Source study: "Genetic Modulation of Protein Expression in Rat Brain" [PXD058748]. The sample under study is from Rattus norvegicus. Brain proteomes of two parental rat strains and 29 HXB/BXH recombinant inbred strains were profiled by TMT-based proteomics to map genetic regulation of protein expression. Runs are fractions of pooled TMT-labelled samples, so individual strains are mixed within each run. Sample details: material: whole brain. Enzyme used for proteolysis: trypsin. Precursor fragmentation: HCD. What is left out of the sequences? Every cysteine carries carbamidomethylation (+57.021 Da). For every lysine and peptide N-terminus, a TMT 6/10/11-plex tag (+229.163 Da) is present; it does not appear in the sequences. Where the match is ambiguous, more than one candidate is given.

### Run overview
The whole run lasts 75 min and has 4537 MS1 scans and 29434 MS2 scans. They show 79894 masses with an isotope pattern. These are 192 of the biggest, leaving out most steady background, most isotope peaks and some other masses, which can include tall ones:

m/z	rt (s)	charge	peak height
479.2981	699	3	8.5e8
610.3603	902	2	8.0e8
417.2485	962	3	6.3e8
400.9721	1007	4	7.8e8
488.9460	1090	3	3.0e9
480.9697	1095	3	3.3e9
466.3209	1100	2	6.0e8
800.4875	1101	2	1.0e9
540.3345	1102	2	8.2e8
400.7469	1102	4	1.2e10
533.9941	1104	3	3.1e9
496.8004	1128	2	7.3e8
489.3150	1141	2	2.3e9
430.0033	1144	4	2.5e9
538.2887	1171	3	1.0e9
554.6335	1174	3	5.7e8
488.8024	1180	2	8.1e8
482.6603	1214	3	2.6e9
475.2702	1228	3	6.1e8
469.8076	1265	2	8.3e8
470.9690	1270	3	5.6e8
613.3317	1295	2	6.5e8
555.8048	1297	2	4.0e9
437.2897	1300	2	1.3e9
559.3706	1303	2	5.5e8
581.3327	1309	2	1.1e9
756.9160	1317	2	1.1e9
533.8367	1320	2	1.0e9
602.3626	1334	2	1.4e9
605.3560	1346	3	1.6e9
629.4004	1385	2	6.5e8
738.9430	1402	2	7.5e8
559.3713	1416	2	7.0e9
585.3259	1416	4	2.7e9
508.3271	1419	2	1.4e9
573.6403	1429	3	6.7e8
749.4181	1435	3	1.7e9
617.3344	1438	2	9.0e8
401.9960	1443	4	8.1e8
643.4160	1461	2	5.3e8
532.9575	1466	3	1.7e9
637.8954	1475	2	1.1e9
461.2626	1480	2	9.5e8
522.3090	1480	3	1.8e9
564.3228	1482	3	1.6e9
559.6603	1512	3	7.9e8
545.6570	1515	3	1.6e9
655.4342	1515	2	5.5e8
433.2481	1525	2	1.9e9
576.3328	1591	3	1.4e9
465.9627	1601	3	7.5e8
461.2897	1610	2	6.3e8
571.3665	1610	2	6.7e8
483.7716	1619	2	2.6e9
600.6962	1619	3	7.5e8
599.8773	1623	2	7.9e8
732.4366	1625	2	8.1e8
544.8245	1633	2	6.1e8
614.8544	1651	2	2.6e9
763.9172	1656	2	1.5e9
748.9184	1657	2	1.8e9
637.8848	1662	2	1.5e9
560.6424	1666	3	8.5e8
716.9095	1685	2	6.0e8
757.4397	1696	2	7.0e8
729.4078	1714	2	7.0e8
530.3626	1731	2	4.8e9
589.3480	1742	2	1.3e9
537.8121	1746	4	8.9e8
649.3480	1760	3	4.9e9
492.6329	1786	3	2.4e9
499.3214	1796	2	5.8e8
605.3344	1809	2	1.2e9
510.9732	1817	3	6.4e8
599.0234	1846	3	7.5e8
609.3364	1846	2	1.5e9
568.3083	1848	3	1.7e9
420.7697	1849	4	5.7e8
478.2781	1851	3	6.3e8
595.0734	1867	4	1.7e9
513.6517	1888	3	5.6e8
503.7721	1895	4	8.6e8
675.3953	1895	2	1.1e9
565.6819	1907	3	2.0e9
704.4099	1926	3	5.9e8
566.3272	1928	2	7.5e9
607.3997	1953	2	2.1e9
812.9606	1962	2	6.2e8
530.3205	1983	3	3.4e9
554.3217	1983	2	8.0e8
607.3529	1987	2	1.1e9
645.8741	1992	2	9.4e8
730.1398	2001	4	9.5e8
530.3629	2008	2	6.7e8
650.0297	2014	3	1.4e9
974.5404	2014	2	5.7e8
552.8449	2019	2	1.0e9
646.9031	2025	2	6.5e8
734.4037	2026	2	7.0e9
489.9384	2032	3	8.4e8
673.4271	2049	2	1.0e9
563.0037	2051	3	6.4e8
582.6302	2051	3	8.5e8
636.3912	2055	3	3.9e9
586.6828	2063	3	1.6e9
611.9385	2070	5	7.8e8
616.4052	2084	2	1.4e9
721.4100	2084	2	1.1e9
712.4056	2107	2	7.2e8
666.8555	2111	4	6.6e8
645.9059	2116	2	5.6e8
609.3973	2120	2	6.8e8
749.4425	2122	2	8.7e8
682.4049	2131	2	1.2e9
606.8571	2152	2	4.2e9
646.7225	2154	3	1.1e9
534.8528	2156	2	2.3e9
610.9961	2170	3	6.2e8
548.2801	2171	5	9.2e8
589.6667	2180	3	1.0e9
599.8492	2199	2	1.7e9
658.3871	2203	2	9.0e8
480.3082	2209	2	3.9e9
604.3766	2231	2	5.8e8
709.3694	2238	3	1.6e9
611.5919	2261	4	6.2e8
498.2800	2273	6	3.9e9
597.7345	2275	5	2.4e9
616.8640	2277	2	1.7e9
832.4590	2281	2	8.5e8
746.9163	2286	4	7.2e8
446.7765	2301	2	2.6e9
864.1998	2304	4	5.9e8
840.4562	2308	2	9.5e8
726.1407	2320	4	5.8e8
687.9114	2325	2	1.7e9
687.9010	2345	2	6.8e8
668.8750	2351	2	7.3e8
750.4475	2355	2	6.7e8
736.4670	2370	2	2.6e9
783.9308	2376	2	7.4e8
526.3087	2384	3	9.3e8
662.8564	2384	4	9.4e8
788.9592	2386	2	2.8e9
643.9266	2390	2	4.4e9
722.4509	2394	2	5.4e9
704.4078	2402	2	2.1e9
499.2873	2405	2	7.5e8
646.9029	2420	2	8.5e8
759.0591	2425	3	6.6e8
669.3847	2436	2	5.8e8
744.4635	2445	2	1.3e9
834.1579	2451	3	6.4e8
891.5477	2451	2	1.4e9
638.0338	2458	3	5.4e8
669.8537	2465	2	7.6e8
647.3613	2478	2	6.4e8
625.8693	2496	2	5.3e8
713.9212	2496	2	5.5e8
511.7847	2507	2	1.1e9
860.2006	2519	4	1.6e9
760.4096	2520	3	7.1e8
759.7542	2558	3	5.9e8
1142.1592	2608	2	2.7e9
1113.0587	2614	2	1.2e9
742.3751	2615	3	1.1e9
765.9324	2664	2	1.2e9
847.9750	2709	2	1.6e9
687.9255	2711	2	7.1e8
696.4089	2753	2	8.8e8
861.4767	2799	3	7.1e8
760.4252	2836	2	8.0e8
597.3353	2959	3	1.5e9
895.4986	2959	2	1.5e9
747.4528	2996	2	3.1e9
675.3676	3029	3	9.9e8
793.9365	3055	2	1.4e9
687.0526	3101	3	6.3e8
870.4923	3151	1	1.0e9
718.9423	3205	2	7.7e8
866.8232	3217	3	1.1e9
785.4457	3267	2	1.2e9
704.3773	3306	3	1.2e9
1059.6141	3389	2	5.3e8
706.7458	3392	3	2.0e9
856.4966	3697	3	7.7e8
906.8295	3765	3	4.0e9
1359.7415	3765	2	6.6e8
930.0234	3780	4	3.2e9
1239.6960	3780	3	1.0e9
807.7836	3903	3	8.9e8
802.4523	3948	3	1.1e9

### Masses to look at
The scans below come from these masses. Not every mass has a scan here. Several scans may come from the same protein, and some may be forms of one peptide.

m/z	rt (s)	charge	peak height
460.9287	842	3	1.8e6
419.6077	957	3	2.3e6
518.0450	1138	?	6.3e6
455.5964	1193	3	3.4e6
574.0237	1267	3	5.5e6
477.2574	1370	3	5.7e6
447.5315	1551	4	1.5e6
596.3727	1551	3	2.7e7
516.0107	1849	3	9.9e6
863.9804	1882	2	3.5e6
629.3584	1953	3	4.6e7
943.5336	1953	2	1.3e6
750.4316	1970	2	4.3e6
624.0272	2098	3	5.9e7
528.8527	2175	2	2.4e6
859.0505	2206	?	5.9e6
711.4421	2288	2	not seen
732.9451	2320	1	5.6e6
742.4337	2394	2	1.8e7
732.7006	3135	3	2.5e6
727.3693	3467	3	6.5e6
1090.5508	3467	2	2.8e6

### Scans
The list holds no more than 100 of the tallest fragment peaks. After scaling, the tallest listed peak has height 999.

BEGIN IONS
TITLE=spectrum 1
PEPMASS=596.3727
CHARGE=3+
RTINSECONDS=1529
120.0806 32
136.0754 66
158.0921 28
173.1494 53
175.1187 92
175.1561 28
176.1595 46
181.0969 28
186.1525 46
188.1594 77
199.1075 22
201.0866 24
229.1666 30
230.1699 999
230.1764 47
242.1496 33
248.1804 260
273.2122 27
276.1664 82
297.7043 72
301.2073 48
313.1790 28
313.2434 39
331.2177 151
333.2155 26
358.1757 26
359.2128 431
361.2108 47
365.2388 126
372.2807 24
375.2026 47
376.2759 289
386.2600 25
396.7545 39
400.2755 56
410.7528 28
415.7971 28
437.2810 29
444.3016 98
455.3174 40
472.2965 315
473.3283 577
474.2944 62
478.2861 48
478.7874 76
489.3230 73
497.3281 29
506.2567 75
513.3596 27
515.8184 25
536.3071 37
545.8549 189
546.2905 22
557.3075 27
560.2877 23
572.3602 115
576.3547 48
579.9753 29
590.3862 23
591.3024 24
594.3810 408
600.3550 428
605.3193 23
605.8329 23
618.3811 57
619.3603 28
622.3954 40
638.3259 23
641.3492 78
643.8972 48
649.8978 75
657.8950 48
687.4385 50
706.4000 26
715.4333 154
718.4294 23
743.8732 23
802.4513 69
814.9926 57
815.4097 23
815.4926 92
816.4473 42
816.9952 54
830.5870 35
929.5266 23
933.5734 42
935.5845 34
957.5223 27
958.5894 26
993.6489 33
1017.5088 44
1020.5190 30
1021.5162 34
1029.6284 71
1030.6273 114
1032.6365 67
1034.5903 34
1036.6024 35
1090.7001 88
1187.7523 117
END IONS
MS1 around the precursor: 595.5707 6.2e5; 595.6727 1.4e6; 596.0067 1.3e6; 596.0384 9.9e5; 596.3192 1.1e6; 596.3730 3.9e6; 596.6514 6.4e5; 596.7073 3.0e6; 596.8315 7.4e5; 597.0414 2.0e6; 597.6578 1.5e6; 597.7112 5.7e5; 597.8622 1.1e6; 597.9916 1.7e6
Marked peaks:
376.28: y1+
473.33: y2+
830.59: y3+
415.80: y3++
993.65: y4+
497.33: y4++
1090.70: y5+
545.85: y5++
1187.75: y6+
594.38: y6++
359.21: b1+
472.30: b2+
600.36: b3+
957.52: b6+
657.90: b7++
455.32: y2-H2O+
649.90: y7-NH3++
331.22: a1+
444.30: a2+
572.36: a3+
929.53: a6+
242.15: int IQ
358.18: int PPY
618.38: int PYK
715.43: int PPYK
136.08: imm(Y)
230.17: whole tag
Rank 1: EIQPPYKPK
Conf.: firm, 99%

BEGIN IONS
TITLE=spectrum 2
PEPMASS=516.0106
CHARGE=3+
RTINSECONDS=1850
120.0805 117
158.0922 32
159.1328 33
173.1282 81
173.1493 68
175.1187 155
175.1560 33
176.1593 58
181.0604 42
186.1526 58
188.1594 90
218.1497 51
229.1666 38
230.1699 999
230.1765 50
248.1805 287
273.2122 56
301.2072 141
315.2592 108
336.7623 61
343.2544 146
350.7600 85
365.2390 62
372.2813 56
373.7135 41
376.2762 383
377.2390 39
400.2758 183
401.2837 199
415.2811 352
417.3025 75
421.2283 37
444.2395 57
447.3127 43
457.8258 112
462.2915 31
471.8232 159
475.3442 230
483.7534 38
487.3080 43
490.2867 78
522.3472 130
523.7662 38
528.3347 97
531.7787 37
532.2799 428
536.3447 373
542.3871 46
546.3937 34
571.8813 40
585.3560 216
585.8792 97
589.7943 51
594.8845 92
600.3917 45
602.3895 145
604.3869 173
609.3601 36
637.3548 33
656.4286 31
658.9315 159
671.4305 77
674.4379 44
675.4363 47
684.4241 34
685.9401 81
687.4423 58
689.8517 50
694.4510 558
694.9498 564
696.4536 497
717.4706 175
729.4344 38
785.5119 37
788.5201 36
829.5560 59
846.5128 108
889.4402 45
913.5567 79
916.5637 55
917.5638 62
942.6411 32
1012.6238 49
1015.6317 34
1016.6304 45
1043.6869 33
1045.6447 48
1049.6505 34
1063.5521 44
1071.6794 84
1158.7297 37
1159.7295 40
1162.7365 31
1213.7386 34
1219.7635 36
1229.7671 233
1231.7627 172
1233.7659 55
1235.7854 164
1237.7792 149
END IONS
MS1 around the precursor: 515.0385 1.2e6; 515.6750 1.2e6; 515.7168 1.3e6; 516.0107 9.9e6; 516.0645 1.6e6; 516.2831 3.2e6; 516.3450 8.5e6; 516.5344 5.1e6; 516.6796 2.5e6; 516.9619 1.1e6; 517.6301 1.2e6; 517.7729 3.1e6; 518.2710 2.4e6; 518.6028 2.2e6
Marked peaks:
376.28: y1+
475.34: y2+
604.39: y3+
717.47: y4+
846.51: y5+
602.39: y6++
343.25: b1+
350.76: b2++
829.56: b3+
415.28: b3++
942.64: b4+
471.82: b4++
1071.68: b5+
536.34: b5++
585.88: b6++
315.26: a1+
1043.69: a5+
600.39: int KEL
729.43: int KELE
230.17: whole tag
Rank 1: LKELEVK
Conf.: good, 90%
Other contenders: LKEIEVK (speculative, 5%)
These differ only by I and L, which have the same mass.

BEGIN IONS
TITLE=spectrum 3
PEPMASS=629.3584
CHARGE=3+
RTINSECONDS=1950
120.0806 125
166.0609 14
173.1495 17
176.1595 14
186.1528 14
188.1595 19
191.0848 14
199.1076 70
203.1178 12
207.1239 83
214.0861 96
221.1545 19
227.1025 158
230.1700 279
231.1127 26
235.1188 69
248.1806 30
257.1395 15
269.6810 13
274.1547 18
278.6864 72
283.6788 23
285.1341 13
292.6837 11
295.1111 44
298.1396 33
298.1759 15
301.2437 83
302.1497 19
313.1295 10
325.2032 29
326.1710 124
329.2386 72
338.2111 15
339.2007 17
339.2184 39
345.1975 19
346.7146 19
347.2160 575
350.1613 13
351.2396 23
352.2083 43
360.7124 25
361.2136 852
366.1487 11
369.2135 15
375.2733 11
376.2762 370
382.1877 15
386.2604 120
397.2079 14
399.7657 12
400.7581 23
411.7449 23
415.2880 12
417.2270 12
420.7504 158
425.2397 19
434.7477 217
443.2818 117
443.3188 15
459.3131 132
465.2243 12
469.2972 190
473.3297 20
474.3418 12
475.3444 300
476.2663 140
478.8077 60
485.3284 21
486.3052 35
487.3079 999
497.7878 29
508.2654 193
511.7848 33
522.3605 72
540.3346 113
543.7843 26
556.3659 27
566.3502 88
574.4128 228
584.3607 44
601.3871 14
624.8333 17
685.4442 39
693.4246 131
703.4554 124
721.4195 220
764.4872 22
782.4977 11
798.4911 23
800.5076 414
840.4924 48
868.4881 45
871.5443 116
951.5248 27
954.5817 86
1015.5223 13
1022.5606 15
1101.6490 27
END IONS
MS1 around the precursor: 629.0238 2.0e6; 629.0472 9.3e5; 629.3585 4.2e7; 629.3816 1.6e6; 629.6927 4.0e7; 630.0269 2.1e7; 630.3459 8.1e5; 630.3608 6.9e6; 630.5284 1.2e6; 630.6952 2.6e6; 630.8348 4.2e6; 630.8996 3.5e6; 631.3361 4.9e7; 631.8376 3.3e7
Marked peaks:
376.28: y1+
475.34: y2+
574.41: y3+
703.46: y4+
800.51: y5+
400.76: y5++
871.54: y6+
329.24: b1+
386.26: b2+
487.31: b3+
584.36: b4+
721.42: b5+
361.21: b5++
868.49: b6+
434.75: b6++
1015.52: b7+
508.27: b7++
543.78: b8++
685.44: y4-H2O+
782.50: y5-H2O+
954.58: y7-CH4SO+
1101.65: y8-CH4SO+
469.30: b3-H2O+
566.35: b4-H2O+
352.21: b5-H2O++
951.52: b7-CH4SO+
1022.56: b8-CH4SO+
301.24: a1+
459.31: a3+
556.37: a4+
693.42: a5+
840.49: a6+
199.11: int TP
207.12: int PH-CO
227.10: int PE
235.12: int PH
257.14: int HF-CO
285.13: int HF
295.11: int FM(ox)
298.14: int APE
326.17: int PEV
366.15: int FM(ox)A
382.19: int PHF
397.21: int APEV
425.24: int PEVV
120.08: imm(F)
230.17: whole tag
Rank 1: VGTPHFM(ox)APEVVK
Conf.: firm, 99%

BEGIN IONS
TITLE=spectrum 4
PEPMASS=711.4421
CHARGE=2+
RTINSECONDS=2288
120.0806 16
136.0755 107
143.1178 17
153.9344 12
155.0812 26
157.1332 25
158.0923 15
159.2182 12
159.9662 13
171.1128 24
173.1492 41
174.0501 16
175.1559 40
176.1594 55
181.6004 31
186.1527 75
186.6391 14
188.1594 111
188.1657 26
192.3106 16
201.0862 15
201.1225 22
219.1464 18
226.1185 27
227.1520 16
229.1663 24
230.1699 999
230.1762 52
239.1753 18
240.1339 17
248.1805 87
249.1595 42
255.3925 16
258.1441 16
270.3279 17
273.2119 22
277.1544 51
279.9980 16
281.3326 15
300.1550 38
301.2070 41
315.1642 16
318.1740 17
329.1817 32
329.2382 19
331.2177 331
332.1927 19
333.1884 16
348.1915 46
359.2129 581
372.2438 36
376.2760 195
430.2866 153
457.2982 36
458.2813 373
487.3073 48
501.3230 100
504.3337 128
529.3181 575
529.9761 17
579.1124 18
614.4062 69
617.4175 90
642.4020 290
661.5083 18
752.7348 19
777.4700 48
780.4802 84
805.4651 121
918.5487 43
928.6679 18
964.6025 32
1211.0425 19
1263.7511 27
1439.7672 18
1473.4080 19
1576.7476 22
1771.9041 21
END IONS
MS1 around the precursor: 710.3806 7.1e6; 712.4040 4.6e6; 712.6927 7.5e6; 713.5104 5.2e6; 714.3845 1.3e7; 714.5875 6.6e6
Marked peaks:
376.28: y1+
504.33: y2+
617.42: y3+
780.48: y4+
964.60: y6+
359.21: b1+
458.28: b2+
529.32: b3+
642.40: b4+
805.47: b5+
918.55: b6+
487.31: y2-NH3+
331.22: a1+
430.29: a2+
501.32: a3+
614.41: a4+
777.47: a5+
143.12: int VA-CO
171.11: int VA
249.16: int LY-CO
277.15: int LY
348.19: int ALY
136.08: imm(Y)
230.17: whole tag
Rank 1: EVALYLQK
Conf.: firm, 99%

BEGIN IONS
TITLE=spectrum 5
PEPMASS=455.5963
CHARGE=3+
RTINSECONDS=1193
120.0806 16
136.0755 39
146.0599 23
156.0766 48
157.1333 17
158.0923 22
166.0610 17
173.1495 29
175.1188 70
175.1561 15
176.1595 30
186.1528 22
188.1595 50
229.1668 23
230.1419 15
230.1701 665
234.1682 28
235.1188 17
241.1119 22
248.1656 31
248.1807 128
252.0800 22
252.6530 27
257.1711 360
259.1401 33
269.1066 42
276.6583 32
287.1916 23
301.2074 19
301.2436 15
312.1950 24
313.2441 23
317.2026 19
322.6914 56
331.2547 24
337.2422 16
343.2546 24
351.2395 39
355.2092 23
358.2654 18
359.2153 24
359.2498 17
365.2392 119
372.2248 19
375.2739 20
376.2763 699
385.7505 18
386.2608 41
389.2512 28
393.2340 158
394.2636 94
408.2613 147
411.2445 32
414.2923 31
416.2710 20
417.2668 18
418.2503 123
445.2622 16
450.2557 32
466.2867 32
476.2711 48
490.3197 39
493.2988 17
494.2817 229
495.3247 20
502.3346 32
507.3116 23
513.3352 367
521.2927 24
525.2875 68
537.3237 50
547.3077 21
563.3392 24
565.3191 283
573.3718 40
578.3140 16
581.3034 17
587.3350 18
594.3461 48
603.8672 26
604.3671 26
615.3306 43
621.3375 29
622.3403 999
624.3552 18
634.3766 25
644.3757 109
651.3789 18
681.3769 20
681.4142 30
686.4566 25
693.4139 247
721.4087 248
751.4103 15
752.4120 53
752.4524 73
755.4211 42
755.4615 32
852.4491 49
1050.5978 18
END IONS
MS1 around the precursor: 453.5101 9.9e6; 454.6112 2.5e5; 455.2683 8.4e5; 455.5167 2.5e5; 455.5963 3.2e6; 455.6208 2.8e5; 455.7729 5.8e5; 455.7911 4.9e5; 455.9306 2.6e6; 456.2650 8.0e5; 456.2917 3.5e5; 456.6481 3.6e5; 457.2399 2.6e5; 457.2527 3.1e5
Marked peaks:
376.28: y1+
513.34: y2+
257.17: y2++
644.38: y3+
322.69: y3++
372.22: y4++
393.23: b1+
494.28: b2+
565.32: b3+
622.34: b4+
721.41: b5+
852.45: b6+
358.27: y1-H2O+
359.25: y1-NH3+
495.32: y2-H2O+
476.27: b2-H2O+
547.31: b3-H2O+
365.24: a1+
466.29: a2+
537.32: a3+
594.35: a4+
693.41: a5+
241.11: int MH-CO
269.11: int MH
136.08: imm(Y)
230.17: whole tag
Rank 1: YTAGVMHK
Conf.: firm, 99%

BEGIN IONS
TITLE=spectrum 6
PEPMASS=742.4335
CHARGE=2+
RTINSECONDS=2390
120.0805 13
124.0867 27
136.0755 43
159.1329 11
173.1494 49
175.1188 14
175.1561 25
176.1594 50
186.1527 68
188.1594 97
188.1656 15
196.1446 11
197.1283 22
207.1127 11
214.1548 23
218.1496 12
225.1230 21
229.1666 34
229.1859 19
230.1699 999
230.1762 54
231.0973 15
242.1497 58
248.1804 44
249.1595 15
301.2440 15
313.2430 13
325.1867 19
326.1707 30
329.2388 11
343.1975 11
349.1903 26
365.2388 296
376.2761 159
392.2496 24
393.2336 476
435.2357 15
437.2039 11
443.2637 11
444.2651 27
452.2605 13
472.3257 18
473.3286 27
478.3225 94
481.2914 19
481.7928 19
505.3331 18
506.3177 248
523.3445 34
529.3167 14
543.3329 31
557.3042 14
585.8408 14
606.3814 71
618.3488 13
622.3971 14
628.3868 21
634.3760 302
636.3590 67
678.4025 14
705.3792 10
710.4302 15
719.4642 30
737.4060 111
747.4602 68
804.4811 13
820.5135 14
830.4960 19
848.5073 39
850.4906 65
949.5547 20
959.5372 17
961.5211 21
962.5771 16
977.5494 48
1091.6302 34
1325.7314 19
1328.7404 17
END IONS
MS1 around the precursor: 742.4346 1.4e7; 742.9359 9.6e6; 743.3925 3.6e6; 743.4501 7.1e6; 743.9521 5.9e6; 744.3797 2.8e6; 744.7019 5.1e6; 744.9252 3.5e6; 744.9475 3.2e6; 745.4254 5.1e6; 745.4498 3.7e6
Marked peaks:
376.28: y1+
636.36: y3+
737.41: y4+
850.49: y5+
1091.63: y7+
393.23: b1+
506.32: b2+
634.38: b3+
747.46: b4+
848.51: b5+
977.55: b6+
618.35: y3-H2O+
961.52: y6-NH3+
830.50: b5-H2O+
959.54: b6-H2O+
365.24: a1+
478.32: a2+
606.38: a3+
719.46: a4+
820.51: a5+
949.55: a6+
214.15: int IQ-CO
231.10: int TE
242.15: int IQ
325.19: int QLT-H2O
343.20: int QLT
136.08: imm(Y)
230.17: whole tag
Rank 1: YIQLTEMK
Conf.: firm, 99%

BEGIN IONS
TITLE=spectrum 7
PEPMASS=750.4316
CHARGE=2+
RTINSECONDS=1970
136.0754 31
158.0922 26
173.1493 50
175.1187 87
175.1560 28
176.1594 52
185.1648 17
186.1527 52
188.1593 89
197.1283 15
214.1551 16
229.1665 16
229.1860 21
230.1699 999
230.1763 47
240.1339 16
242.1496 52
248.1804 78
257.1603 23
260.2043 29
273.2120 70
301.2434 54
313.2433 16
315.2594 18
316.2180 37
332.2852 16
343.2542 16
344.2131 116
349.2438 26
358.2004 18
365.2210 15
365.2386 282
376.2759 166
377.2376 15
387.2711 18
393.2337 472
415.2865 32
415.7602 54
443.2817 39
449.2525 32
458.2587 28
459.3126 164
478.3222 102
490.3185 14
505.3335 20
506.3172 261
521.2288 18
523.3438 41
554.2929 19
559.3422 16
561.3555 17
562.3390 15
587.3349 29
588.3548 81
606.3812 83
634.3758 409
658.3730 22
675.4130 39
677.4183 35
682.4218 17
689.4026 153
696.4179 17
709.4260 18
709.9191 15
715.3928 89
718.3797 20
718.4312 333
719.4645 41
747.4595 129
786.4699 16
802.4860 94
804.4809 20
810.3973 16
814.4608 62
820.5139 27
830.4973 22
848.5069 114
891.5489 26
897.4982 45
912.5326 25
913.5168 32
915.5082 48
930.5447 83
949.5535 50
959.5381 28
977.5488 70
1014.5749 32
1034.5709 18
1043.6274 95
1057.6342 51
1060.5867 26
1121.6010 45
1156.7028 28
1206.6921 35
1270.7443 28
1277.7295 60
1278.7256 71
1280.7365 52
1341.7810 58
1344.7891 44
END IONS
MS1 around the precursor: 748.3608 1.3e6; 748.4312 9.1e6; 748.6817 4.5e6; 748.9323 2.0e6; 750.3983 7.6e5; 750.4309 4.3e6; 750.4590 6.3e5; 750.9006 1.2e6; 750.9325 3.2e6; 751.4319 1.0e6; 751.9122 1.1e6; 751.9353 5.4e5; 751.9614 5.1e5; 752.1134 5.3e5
Relative to scan 6, the neutral mass is about 16.00 Da heavier. The peaks in common include that scan's b1+, b2+, b3+, b4+, b5+, b6+ and y1+.
Marked peaks:
376.28: y1+
393.23: b1+
506.32: b2+
634.38: b3+
747.46: b4+
848.51: b5+
977.55: b6+
459.31: y2-CH4SO+
588.35: y3-CH4SO+
689.40: y4-CH4SO+
802.49: y5-CH4SO+
930.54: y6-CH4SO+
1043.63: y7-CH4SO+
830.50: b5-H2O+
959.54: b6-H2O+
1060.59: b7-CH4SO+
365.24: a1+
478.32: a2+
606.38: a3+
719.46: a4+
820.51: a5+
949.55: a6+
718.43: precursor-CH4SO++
136.08: imm(Y)
230.17: whole tag
Rank 1: YIQLTEM(ox)K
Conf.: firm, 99%
Probable co-eluting peptide: NVGSAGVTVVIVR/2 at m/z 750.46, with y1+ 175.12, y3+ 387.27, b2+ 443.28, b4+ 587.33, b5+ 658.37, b6+ 715.39, b7+ 814.46, b8+ 915.51, b9+ 1014.57, y11+ 1057.63, y12+ 1156.70

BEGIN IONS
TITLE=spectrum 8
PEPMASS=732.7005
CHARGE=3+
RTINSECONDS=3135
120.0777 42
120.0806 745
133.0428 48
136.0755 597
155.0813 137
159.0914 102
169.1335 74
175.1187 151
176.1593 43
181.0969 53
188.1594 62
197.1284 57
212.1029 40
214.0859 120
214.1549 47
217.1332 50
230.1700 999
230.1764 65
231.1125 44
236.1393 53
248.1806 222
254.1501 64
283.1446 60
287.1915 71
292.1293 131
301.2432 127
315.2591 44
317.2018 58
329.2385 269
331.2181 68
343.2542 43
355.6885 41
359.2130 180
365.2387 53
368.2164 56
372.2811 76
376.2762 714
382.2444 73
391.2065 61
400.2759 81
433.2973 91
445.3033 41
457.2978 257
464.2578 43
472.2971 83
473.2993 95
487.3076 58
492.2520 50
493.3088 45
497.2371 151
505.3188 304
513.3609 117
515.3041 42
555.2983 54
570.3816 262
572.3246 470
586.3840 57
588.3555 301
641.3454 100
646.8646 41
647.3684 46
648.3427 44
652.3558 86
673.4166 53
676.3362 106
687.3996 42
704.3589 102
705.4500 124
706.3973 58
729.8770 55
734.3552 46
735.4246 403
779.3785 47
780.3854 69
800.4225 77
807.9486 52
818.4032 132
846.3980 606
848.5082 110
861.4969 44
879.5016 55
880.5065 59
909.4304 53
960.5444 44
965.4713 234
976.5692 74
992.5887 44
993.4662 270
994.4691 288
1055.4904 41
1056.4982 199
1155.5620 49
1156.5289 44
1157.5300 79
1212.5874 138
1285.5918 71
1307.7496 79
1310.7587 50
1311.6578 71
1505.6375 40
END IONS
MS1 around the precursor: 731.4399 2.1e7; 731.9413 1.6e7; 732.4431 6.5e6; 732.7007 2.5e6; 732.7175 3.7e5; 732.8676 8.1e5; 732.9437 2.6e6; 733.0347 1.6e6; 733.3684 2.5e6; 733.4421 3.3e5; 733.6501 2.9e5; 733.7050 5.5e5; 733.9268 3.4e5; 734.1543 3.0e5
Marked peaks:
376.28: y1+
505.32: y2+
652.36: y3+
329.24: b1+
457.30: b2+
572.32: b3+
846.40: b5+
993.47: b6+
1156.53: b7+
487.31: y2-H2O+
588.36: y3-CH4SO+
735.42: y4-CH4SO+
391.21: y4-H2O++
848.51: y5-CH4SO+
976.57: y6-CH4SO+
555.30: b3-NH3+
301.24: a1+
818.40: a5+
965.47: a6+
120.08: imm(F)
133.04: imm(C(cam))
136.08: imm(Y)
230.17: whole tag
994.47: b6+ isotope
Rank 1: VQDCNFYQIFM(ox)EK
Conf.: firm, 99%

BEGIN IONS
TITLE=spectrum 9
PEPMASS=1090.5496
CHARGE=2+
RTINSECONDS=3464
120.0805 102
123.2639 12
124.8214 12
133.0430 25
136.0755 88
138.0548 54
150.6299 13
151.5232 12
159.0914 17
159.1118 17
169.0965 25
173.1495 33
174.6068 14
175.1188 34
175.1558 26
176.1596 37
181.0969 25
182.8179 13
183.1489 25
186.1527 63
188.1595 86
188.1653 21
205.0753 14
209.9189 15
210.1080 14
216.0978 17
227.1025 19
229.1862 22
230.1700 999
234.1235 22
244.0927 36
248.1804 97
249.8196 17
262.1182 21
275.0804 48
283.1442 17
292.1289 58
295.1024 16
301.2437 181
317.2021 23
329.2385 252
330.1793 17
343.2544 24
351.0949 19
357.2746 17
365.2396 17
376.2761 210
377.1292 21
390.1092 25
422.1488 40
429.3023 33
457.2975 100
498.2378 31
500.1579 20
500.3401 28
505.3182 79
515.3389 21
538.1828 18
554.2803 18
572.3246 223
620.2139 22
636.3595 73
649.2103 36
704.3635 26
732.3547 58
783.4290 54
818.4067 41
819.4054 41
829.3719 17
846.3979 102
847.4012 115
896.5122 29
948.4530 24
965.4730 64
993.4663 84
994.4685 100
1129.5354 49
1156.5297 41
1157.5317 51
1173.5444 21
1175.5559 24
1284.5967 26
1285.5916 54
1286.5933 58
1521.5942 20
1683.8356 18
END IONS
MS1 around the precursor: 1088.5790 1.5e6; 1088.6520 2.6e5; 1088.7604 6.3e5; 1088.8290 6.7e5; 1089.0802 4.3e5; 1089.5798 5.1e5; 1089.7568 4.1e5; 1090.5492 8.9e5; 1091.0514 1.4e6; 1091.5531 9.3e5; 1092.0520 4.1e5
Relative to scan 8, this peptide measures about 16.00 Da lighter. Shared peaks include scan 8's b1+, b2+, b3+, b5+, b6+, b7+, y1+ and y2+. Shifted by that mass: that scan's y3+ to 636.36.
Marked peaks:
376.28: y1+
505.32: y2+
636.36: y3+
783.43: y4+
896.51: y5+
329.24: b1+
457.30: b2+
572.32: b3+
732.35: b4+
846.40: b5+
993.47: b6+
1156.53: b7+
1284.60: b8+
829.37: b5-NH3+
301.24: a1+
429.30: a2+
704.36: a4+
818.41: a5+
965.47: a6+
390.11: int DCN
422.15: int CNF
120.08: imm(F)
133.04: imm(C(cam))
136.08: imm(Y)
230.17: whole tag
819.41: a5+ isotope
994.47: b6+ isotope
1157.53: b7+ isotope
Rank 1: VQDCNFYQIFMEK
Conf.: firm, 99%

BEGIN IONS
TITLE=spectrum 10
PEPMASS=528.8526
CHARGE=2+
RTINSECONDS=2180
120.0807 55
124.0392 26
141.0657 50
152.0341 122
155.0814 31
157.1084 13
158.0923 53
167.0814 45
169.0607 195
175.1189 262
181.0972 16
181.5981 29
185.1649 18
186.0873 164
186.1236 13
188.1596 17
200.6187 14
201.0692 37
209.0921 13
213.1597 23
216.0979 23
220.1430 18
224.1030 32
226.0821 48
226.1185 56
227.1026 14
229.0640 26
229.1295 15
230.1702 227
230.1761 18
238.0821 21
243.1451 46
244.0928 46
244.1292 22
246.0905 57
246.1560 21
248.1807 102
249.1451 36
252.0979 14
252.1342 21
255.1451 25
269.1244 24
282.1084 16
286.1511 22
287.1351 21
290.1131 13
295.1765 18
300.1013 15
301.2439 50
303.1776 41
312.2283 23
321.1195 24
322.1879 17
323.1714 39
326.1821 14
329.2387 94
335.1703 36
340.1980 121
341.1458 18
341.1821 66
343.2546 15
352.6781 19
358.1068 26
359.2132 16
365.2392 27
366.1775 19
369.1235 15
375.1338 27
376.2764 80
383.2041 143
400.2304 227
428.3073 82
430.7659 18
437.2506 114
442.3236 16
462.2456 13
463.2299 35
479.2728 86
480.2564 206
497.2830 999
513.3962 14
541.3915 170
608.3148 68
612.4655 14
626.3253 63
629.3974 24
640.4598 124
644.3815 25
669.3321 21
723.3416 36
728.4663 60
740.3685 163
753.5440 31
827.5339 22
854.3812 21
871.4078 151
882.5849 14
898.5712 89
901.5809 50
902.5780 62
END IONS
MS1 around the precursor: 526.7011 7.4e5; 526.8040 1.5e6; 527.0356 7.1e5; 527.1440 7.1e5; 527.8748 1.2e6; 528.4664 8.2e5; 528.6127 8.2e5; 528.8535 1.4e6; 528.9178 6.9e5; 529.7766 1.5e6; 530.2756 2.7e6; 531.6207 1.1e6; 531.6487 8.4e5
Marked peaks:
175.12: y1+
629.40: y5+
728.47: y6+
329.24: b1+
428.31: b2+
541.39: b3+
640.46: b4+
753.54: b5+
882.58: b6+
157.11: y1-H2O+
158.09: y1-NH3+
286.15: y2-H2O+
287.14: y2-NH3+
301.24: a1+
513.40: a3+
612.47: a4+
230.17: whole tag
Rank 1: VVLVLER
Conf.: firm, 98%

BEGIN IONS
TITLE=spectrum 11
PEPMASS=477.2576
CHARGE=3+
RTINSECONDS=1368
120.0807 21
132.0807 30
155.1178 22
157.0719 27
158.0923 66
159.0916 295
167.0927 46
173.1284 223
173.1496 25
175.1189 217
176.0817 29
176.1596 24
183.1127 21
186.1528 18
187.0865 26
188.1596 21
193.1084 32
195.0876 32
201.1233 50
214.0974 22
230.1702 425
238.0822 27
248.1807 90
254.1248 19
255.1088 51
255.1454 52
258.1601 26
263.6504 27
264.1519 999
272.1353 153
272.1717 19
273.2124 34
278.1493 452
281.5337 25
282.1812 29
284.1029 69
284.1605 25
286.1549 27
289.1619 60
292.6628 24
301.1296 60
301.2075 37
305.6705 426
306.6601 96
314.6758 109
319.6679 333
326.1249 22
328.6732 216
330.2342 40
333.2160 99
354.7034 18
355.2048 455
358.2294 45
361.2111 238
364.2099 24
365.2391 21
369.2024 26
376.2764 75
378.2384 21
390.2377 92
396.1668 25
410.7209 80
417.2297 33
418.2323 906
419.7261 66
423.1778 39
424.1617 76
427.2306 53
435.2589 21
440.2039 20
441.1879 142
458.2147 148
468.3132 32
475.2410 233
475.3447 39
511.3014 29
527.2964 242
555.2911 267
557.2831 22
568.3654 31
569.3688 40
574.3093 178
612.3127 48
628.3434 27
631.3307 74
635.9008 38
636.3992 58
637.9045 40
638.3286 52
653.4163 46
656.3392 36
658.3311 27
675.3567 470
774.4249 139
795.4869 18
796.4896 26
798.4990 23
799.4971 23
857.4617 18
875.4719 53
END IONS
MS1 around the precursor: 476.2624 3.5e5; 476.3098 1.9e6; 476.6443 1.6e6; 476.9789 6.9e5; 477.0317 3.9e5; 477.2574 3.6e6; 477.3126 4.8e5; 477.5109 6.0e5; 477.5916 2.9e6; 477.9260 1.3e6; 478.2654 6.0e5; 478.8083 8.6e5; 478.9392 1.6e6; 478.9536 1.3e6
Marked peaks:
175.12: y1+
289.16: y2+
475.24: y3+
574.31: y4+
675.36: y5+
774.42: y6+
875.47: y7+
361.21: b1+
418.23: b2+
555.29: b3+
278.15: b3++
656.34: b4+
328.67: b4++
158.09: y1-NH3+
272.14: y2-NH3+
458.21: y3-NH3+
557.28: y4-NH3+
658.33: y5-NH3+
857.46: y7-H2O+
638.33: b4-H2O+
319.67: b4-H2O++
369.20: b5-H2O++
419.73: b6-H2O++
333.22: a1+
390.24: a2+
527.30: a3+
628.34: a4+
167.09: int GH-CO
173.13: int TV-CO
183.11: int TV-H2O
195.09: int GH
201.12: int TV
258.16: int VW-CO
286.15: int VW
301.13: int WN
159.09: imm(W)
230.17: whole tag
Rank 1: MGHTVTVWNR
Conf.: firm, 99%

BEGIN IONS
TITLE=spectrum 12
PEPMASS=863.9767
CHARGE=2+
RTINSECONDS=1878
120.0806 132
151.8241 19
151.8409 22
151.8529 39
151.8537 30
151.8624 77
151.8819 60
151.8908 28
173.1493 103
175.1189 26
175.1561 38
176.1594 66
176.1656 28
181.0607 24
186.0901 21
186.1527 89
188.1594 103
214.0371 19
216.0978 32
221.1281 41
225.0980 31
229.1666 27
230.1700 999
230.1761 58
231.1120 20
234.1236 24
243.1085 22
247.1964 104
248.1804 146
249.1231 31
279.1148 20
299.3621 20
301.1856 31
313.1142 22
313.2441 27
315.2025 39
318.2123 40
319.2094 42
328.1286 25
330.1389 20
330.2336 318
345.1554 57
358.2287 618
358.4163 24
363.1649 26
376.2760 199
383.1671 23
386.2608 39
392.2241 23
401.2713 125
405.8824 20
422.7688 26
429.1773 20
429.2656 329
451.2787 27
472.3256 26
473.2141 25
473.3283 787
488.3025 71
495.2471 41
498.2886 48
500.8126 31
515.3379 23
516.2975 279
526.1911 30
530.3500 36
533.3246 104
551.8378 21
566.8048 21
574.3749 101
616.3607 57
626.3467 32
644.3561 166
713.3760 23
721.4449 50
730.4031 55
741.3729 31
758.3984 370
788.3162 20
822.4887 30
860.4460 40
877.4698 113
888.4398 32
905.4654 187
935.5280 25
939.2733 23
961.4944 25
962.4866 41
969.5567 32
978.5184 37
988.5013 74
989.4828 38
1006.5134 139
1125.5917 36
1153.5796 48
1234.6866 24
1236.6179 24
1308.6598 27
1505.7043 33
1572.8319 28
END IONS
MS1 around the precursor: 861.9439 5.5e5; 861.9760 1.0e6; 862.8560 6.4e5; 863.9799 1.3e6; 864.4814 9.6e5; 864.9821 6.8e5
Marked peaks:
376.28: y1+
473.33: y2+
574.37: y3+
721.44: y4+
822.49: y5+
969.56: y6+
358.23: b1+
429.27: b2+
516.30: b3+
644.36: b4+
758.40: b5+
905.47: b6+
1006.51: b7+
1153.58: b8+
498.29: b3-H2O+
626.35: b4-H2O+
741.37: b5-NH3+
888.44: b6-NH3+
988.50: b7-H2O+
989.48: b7-NH3+
1236.62: b9-H2O+
330.23: a1+
401.27: a2+
488.30: a3+
616.36: a4+
730.40: a5+
877.47: a6+
978.52: a7+
1125.59: a8+
216.10: int SQ
221.13: int FT-CO
231.11: int FT-H2O
243.11: int QN
249.12: int FT
330.14: int SQN
345.16: int NFT-H2O
363.16: int NFT
120.08: imm(F)
230.17: whole tag
Rank 1: QASQNFTFTPK
Conf.: firm, 99%

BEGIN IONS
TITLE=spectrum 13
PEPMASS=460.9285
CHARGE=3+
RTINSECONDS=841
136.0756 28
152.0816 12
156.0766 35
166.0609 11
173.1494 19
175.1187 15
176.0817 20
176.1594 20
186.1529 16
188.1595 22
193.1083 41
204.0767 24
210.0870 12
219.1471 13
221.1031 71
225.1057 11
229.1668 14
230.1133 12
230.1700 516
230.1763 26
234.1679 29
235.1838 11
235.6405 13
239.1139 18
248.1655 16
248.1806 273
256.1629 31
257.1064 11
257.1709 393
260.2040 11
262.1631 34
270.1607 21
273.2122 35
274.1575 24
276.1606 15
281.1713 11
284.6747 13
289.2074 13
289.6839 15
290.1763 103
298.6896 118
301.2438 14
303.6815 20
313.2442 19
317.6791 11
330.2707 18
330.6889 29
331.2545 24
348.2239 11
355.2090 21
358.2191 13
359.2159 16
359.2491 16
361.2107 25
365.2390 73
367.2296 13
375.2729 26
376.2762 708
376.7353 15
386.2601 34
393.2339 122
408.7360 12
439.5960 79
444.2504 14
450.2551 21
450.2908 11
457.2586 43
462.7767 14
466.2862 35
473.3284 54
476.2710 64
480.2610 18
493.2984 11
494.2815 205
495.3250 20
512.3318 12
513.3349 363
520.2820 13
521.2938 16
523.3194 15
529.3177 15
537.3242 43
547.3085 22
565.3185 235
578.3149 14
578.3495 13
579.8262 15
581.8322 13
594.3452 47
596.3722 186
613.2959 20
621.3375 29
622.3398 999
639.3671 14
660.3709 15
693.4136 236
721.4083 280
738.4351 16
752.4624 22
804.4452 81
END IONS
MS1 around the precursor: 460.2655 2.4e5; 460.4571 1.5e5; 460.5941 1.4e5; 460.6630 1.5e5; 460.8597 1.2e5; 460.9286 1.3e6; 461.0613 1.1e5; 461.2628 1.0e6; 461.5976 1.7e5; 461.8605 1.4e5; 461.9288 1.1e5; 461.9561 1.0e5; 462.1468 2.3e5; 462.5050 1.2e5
Compared with scan 5, the neutral mass is about 16.00 Da heavier. The peaks in common include scan 5's b1+, b2+, b3+, b4+, b5+, y1+, y2+ and y2++. Moved by the same mass, divided by the ion's charge: that scan's y3+ to 660.37, y3++ to 330.69.
Marked peaks:
376.28: y1+
513.33: y2+
257.17: y2++
660.37: y3+
330.69: y3++
408.74: y5++
444.25: y6++
393.23: b1+
494.28: b2+
565.32: b3+
622.34: b4+
721.41: b5+
359.25: y1-NH3+
495.33: y2-H2O+
596.37: y3-CH4SO+
298.69: y3-CH4SO++
752.46: y5-CH4SO+
376.74: y5-CH4SO++
476.27: b2-H2O+
547.31: b3-H2O+
804.45: b6-CH4SO+
365.24: a1+
466.29: a2+
537.32: a3+
594.35: a4+
693.41: a5+
439.60: precursor-CH4SO+++
230.11: int TAG
136.08: imm(Y)
230.17: whole tag
Rank 1: YTAGVM(ox)HK
Conf.: firm, 99%

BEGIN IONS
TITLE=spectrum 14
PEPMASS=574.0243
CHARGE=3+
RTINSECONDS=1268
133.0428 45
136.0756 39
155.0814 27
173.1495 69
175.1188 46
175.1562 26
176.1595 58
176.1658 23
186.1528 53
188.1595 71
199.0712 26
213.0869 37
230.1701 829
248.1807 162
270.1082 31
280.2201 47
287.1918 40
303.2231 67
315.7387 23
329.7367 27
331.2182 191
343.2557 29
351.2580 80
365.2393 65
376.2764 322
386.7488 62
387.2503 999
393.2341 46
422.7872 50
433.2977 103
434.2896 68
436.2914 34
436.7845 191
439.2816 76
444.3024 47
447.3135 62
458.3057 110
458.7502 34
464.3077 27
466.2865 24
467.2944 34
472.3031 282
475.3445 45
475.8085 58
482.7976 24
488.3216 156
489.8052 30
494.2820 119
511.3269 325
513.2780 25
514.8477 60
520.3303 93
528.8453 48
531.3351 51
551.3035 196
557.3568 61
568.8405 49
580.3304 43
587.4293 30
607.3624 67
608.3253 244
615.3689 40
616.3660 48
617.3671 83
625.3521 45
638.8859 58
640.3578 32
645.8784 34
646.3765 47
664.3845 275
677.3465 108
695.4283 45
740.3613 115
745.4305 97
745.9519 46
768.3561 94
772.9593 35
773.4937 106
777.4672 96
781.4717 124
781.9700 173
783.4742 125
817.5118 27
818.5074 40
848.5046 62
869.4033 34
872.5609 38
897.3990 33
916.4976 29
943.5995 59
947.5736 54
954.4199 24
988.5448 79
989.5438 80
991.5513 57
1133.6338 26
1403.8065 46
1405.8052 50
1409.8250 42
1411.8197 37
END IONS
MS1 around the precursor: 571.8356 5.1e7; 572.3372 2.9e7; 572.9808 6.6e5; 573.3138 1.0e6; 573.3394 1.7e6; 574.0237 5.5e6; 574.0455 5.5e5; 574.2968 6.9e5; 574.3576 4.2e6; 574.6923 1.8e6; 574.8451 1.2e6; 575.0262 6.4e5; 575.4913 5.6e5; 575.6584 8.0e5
Marked peaks:
376.28: y1+
433.30: y2+
520.33: y3+
607.36: y4+
664.38: y5+
777.47: y6+
848.50: y7+
947.57: y8+
1133.63: y10+
587.43: b1+
329.74: b2++
773.49: b3+
387.25: b3++
872.56: b4+
436.78: b4++
943.60: b5+
472.30: b5++
528.85: b6++
557.36: b7++
646.38: y5-H2O+
230.17: whole tag
Rank 1: KADVALGSSGK
Conf.: firm, 99%

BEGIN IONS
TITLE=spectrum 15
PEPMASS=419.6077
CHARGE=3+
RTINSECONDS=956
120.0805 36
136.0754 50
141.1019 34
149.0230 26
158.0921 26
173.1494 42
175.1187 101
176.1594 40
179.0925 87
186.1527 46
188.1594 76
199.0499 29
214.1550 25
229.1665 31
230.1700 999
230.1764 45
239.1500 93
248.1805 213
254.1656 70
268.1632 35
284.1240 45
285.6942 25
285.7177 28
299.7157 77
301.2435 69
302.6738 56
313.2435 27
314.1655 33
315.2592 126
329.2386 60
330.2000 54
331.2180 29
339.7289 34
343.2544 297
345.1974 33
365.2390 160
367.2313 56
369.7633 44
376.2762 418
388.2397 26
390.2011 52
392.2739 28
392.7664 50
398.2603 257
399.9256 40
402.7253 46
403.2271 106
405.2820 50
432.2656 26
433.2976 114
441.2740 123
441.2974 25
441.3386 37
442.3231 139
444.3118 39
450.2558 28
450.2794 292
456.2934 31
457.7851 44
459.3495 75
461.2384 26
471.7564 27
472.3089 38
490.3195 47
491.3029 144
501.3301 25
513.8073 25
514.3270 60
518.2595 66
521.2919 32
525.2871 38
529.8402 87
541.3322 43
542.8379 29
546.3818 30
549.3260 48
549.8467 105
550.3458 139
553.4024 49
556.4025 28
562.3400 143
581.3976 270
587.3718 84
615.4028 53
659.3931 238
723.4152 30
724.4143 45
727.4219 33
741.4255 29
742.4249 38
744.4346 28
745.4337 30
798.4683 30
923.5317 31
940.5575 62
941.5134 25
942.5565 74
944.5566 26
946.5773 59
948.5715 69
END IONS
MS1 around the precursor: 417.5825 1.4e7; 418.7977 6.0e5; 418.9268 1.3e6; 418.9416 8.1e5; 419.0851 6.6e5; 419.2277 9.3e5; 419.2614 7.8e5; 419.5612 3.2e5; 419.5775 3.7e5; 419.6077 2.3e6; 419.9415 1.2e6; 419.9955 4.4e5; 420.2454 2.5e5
Marked peaks:
376.28: y1+
491.30: y2+
562.34: y3+
659.39: y4+
330.20: y4++
457.79: y6++
343.25: b1+
442.32: b2+
299.72: b3++
441.27: b6++
798.47: y5-NH3+
581.40: b3-NH3+
339.73: b4-NH3++
432.27: b6-H2O++
315.26: a1+
284.12: int PAD
230.17: whole tag
Rank 1: IVRPADK
Conf.: firm, 99%

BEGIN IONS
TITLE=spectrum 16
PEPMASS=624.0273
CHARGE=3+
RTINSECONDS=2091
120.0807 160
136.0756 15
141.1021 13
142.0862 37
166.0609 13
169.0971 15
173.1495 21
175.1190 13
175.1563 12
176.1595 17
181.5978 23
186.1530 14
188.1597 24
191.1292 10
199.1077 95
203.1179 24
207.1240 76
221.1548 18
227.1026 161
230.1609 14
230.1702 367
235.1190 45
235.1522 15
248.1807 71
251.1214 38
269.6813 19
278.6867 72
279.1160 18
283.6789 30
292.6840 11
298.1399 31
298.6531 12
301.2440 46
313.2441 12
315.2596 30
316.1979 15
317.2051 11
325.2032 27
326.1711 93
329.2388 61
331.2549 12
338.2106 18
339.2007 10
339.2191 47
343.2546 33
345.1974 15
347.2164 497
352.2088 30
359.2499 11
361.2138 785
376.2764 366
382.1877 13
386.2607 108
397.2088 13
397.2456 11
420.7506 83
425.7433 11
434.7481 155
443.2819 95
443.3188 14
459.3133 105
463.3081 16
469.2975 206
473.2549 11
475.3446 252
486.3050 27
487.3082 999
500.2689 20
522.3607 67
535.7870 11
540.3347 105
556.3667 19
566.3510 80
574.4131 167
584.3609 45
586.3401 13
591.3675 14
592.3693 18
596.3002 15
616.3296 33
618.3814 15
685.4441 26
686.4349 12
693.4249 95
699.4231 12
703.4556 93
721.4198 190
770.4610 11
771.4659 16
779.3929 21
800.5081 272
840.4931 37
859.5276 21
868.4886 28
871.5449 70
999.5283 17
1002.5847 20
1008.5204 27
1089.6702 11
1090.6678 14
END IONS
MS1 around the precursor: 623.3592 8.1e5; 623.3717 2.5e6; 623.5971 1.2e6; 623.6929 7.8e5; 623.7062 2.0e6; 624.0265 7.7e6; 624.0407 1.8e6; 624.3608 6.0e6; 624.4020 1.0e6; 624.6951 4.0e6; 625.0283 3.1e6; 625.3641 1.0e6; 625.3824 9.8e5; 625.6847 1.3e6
Against scan 3, the neutral mass is about 15.99 Da lighter. Shared peaks include scan 3's b6+, b6++, y1+, y2+, y3+, y4+, y5+ and y6+. Shifted by that mass, divided by the ion's charge: scan 3's b7+ to 999.53, b7++ to 500.27, b8++ to 535.79.
Marked peaks:
376.28: y1+
475.34: y2+
574.41: y3+
703.46: y4+
800.51: y5+
871.54: y6+
1002.58: y7+
329.24: b1+
386.26: b2+
487.31: b3+
584.36: b4+
721.42: b5+
361.21: b5++
868.49: b6+
434.75: b6++
999.53: b7+
500.27: b7++
535.79: b8++
359.25: y1-NH3+
685.44: y4-H2O+
686.43: y4-NH3+
469.30: b3-H2O+
566.35: b4-H2O+
352.21: b5-H2O++
425.74: b6-H2O++
301.24: a1+
459.31: a3+
556.37: a4+
693.42: a5+
840.49: a6+
141.10: int AP-CO
169.10: int AP
199.11: int TP
207.12: int PH-CO
227.10: int PE
235.12: int PH
251.12: int FM-CO
279.12: int FM
298.14: int APE
326.17: int PEV
382.19: int PHF
397.21: int APEV
120.08: imm(F)
230.17: whole tag
Rank 1: VGTPHFMAPEVVK
Conf.: firm, 99%

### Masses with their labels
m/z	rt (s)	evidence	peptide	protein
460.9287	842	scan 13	YTAGVM(ox)HK	Ccdc85a
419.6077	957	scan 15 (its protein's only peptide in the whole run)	IVRPADK	Arid4b (rests on one peptide)
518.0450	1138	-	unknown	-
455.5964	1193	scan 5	YTAGVMHK	Ccdc85a
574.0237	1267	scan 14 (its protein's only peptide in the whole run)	KADVALGSSGK	Mtcl2 (rests on one peptide)
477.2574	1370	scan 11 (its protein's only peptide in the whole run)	MGHTVTVWNR	Glyr1 (rests on one peptide)
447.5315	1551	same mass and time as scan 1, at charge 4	EIQPPYKPK	Prkcb
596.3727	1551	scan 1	EIQPPYKPK	Prkcb
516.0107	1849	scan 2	LKELEVK	Ccdc85a
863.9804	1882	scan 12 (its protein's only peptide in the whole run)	QASQNFTFTPK	Nars2 (rests on one peptide)
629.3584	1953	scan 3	VGTPHFM(ox)APEVVK	Cask
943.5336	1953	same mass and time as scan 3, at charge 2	VGTPHFM(ox)APEVVK	Cask
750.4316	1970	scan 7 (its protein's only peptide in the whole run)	YIQLTEM(ox)K	Ttc9 (rests on one peptide)
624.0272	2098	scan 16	VGTPHFMAPEVVK	Cask
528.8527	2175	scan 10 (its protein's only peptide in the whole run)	VVLVLER	Rapgef3 (rests on one peptide)
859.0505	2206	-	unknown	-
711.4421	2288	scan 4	EVALYLQK	Ccdc85a
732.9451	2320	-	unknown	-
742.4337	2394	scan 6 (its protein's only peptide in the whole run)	YIQLTEMK	Ttc9 (rests on one peptide)
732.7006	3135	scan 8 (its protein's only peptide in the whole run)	VQDCNFYQIFM(ox)EK	Cyld (rests on one peptide)
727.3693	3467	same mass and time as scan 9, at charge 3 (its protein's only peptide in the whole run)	VQDCNFYQIFMEK	Cyld (rests on one peptide)
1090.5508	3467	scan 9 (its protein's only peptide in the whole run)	VQDCNFYQIFMEK	Cyld (rests on one peptide)

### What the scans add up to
- Scans 2, 4, 5 and 13: 3 peptides of Coiled-coil domain containing 85A (Ccdc85a, A0ABK0LS67). These scans cover residues 127-149 of its 578 residues.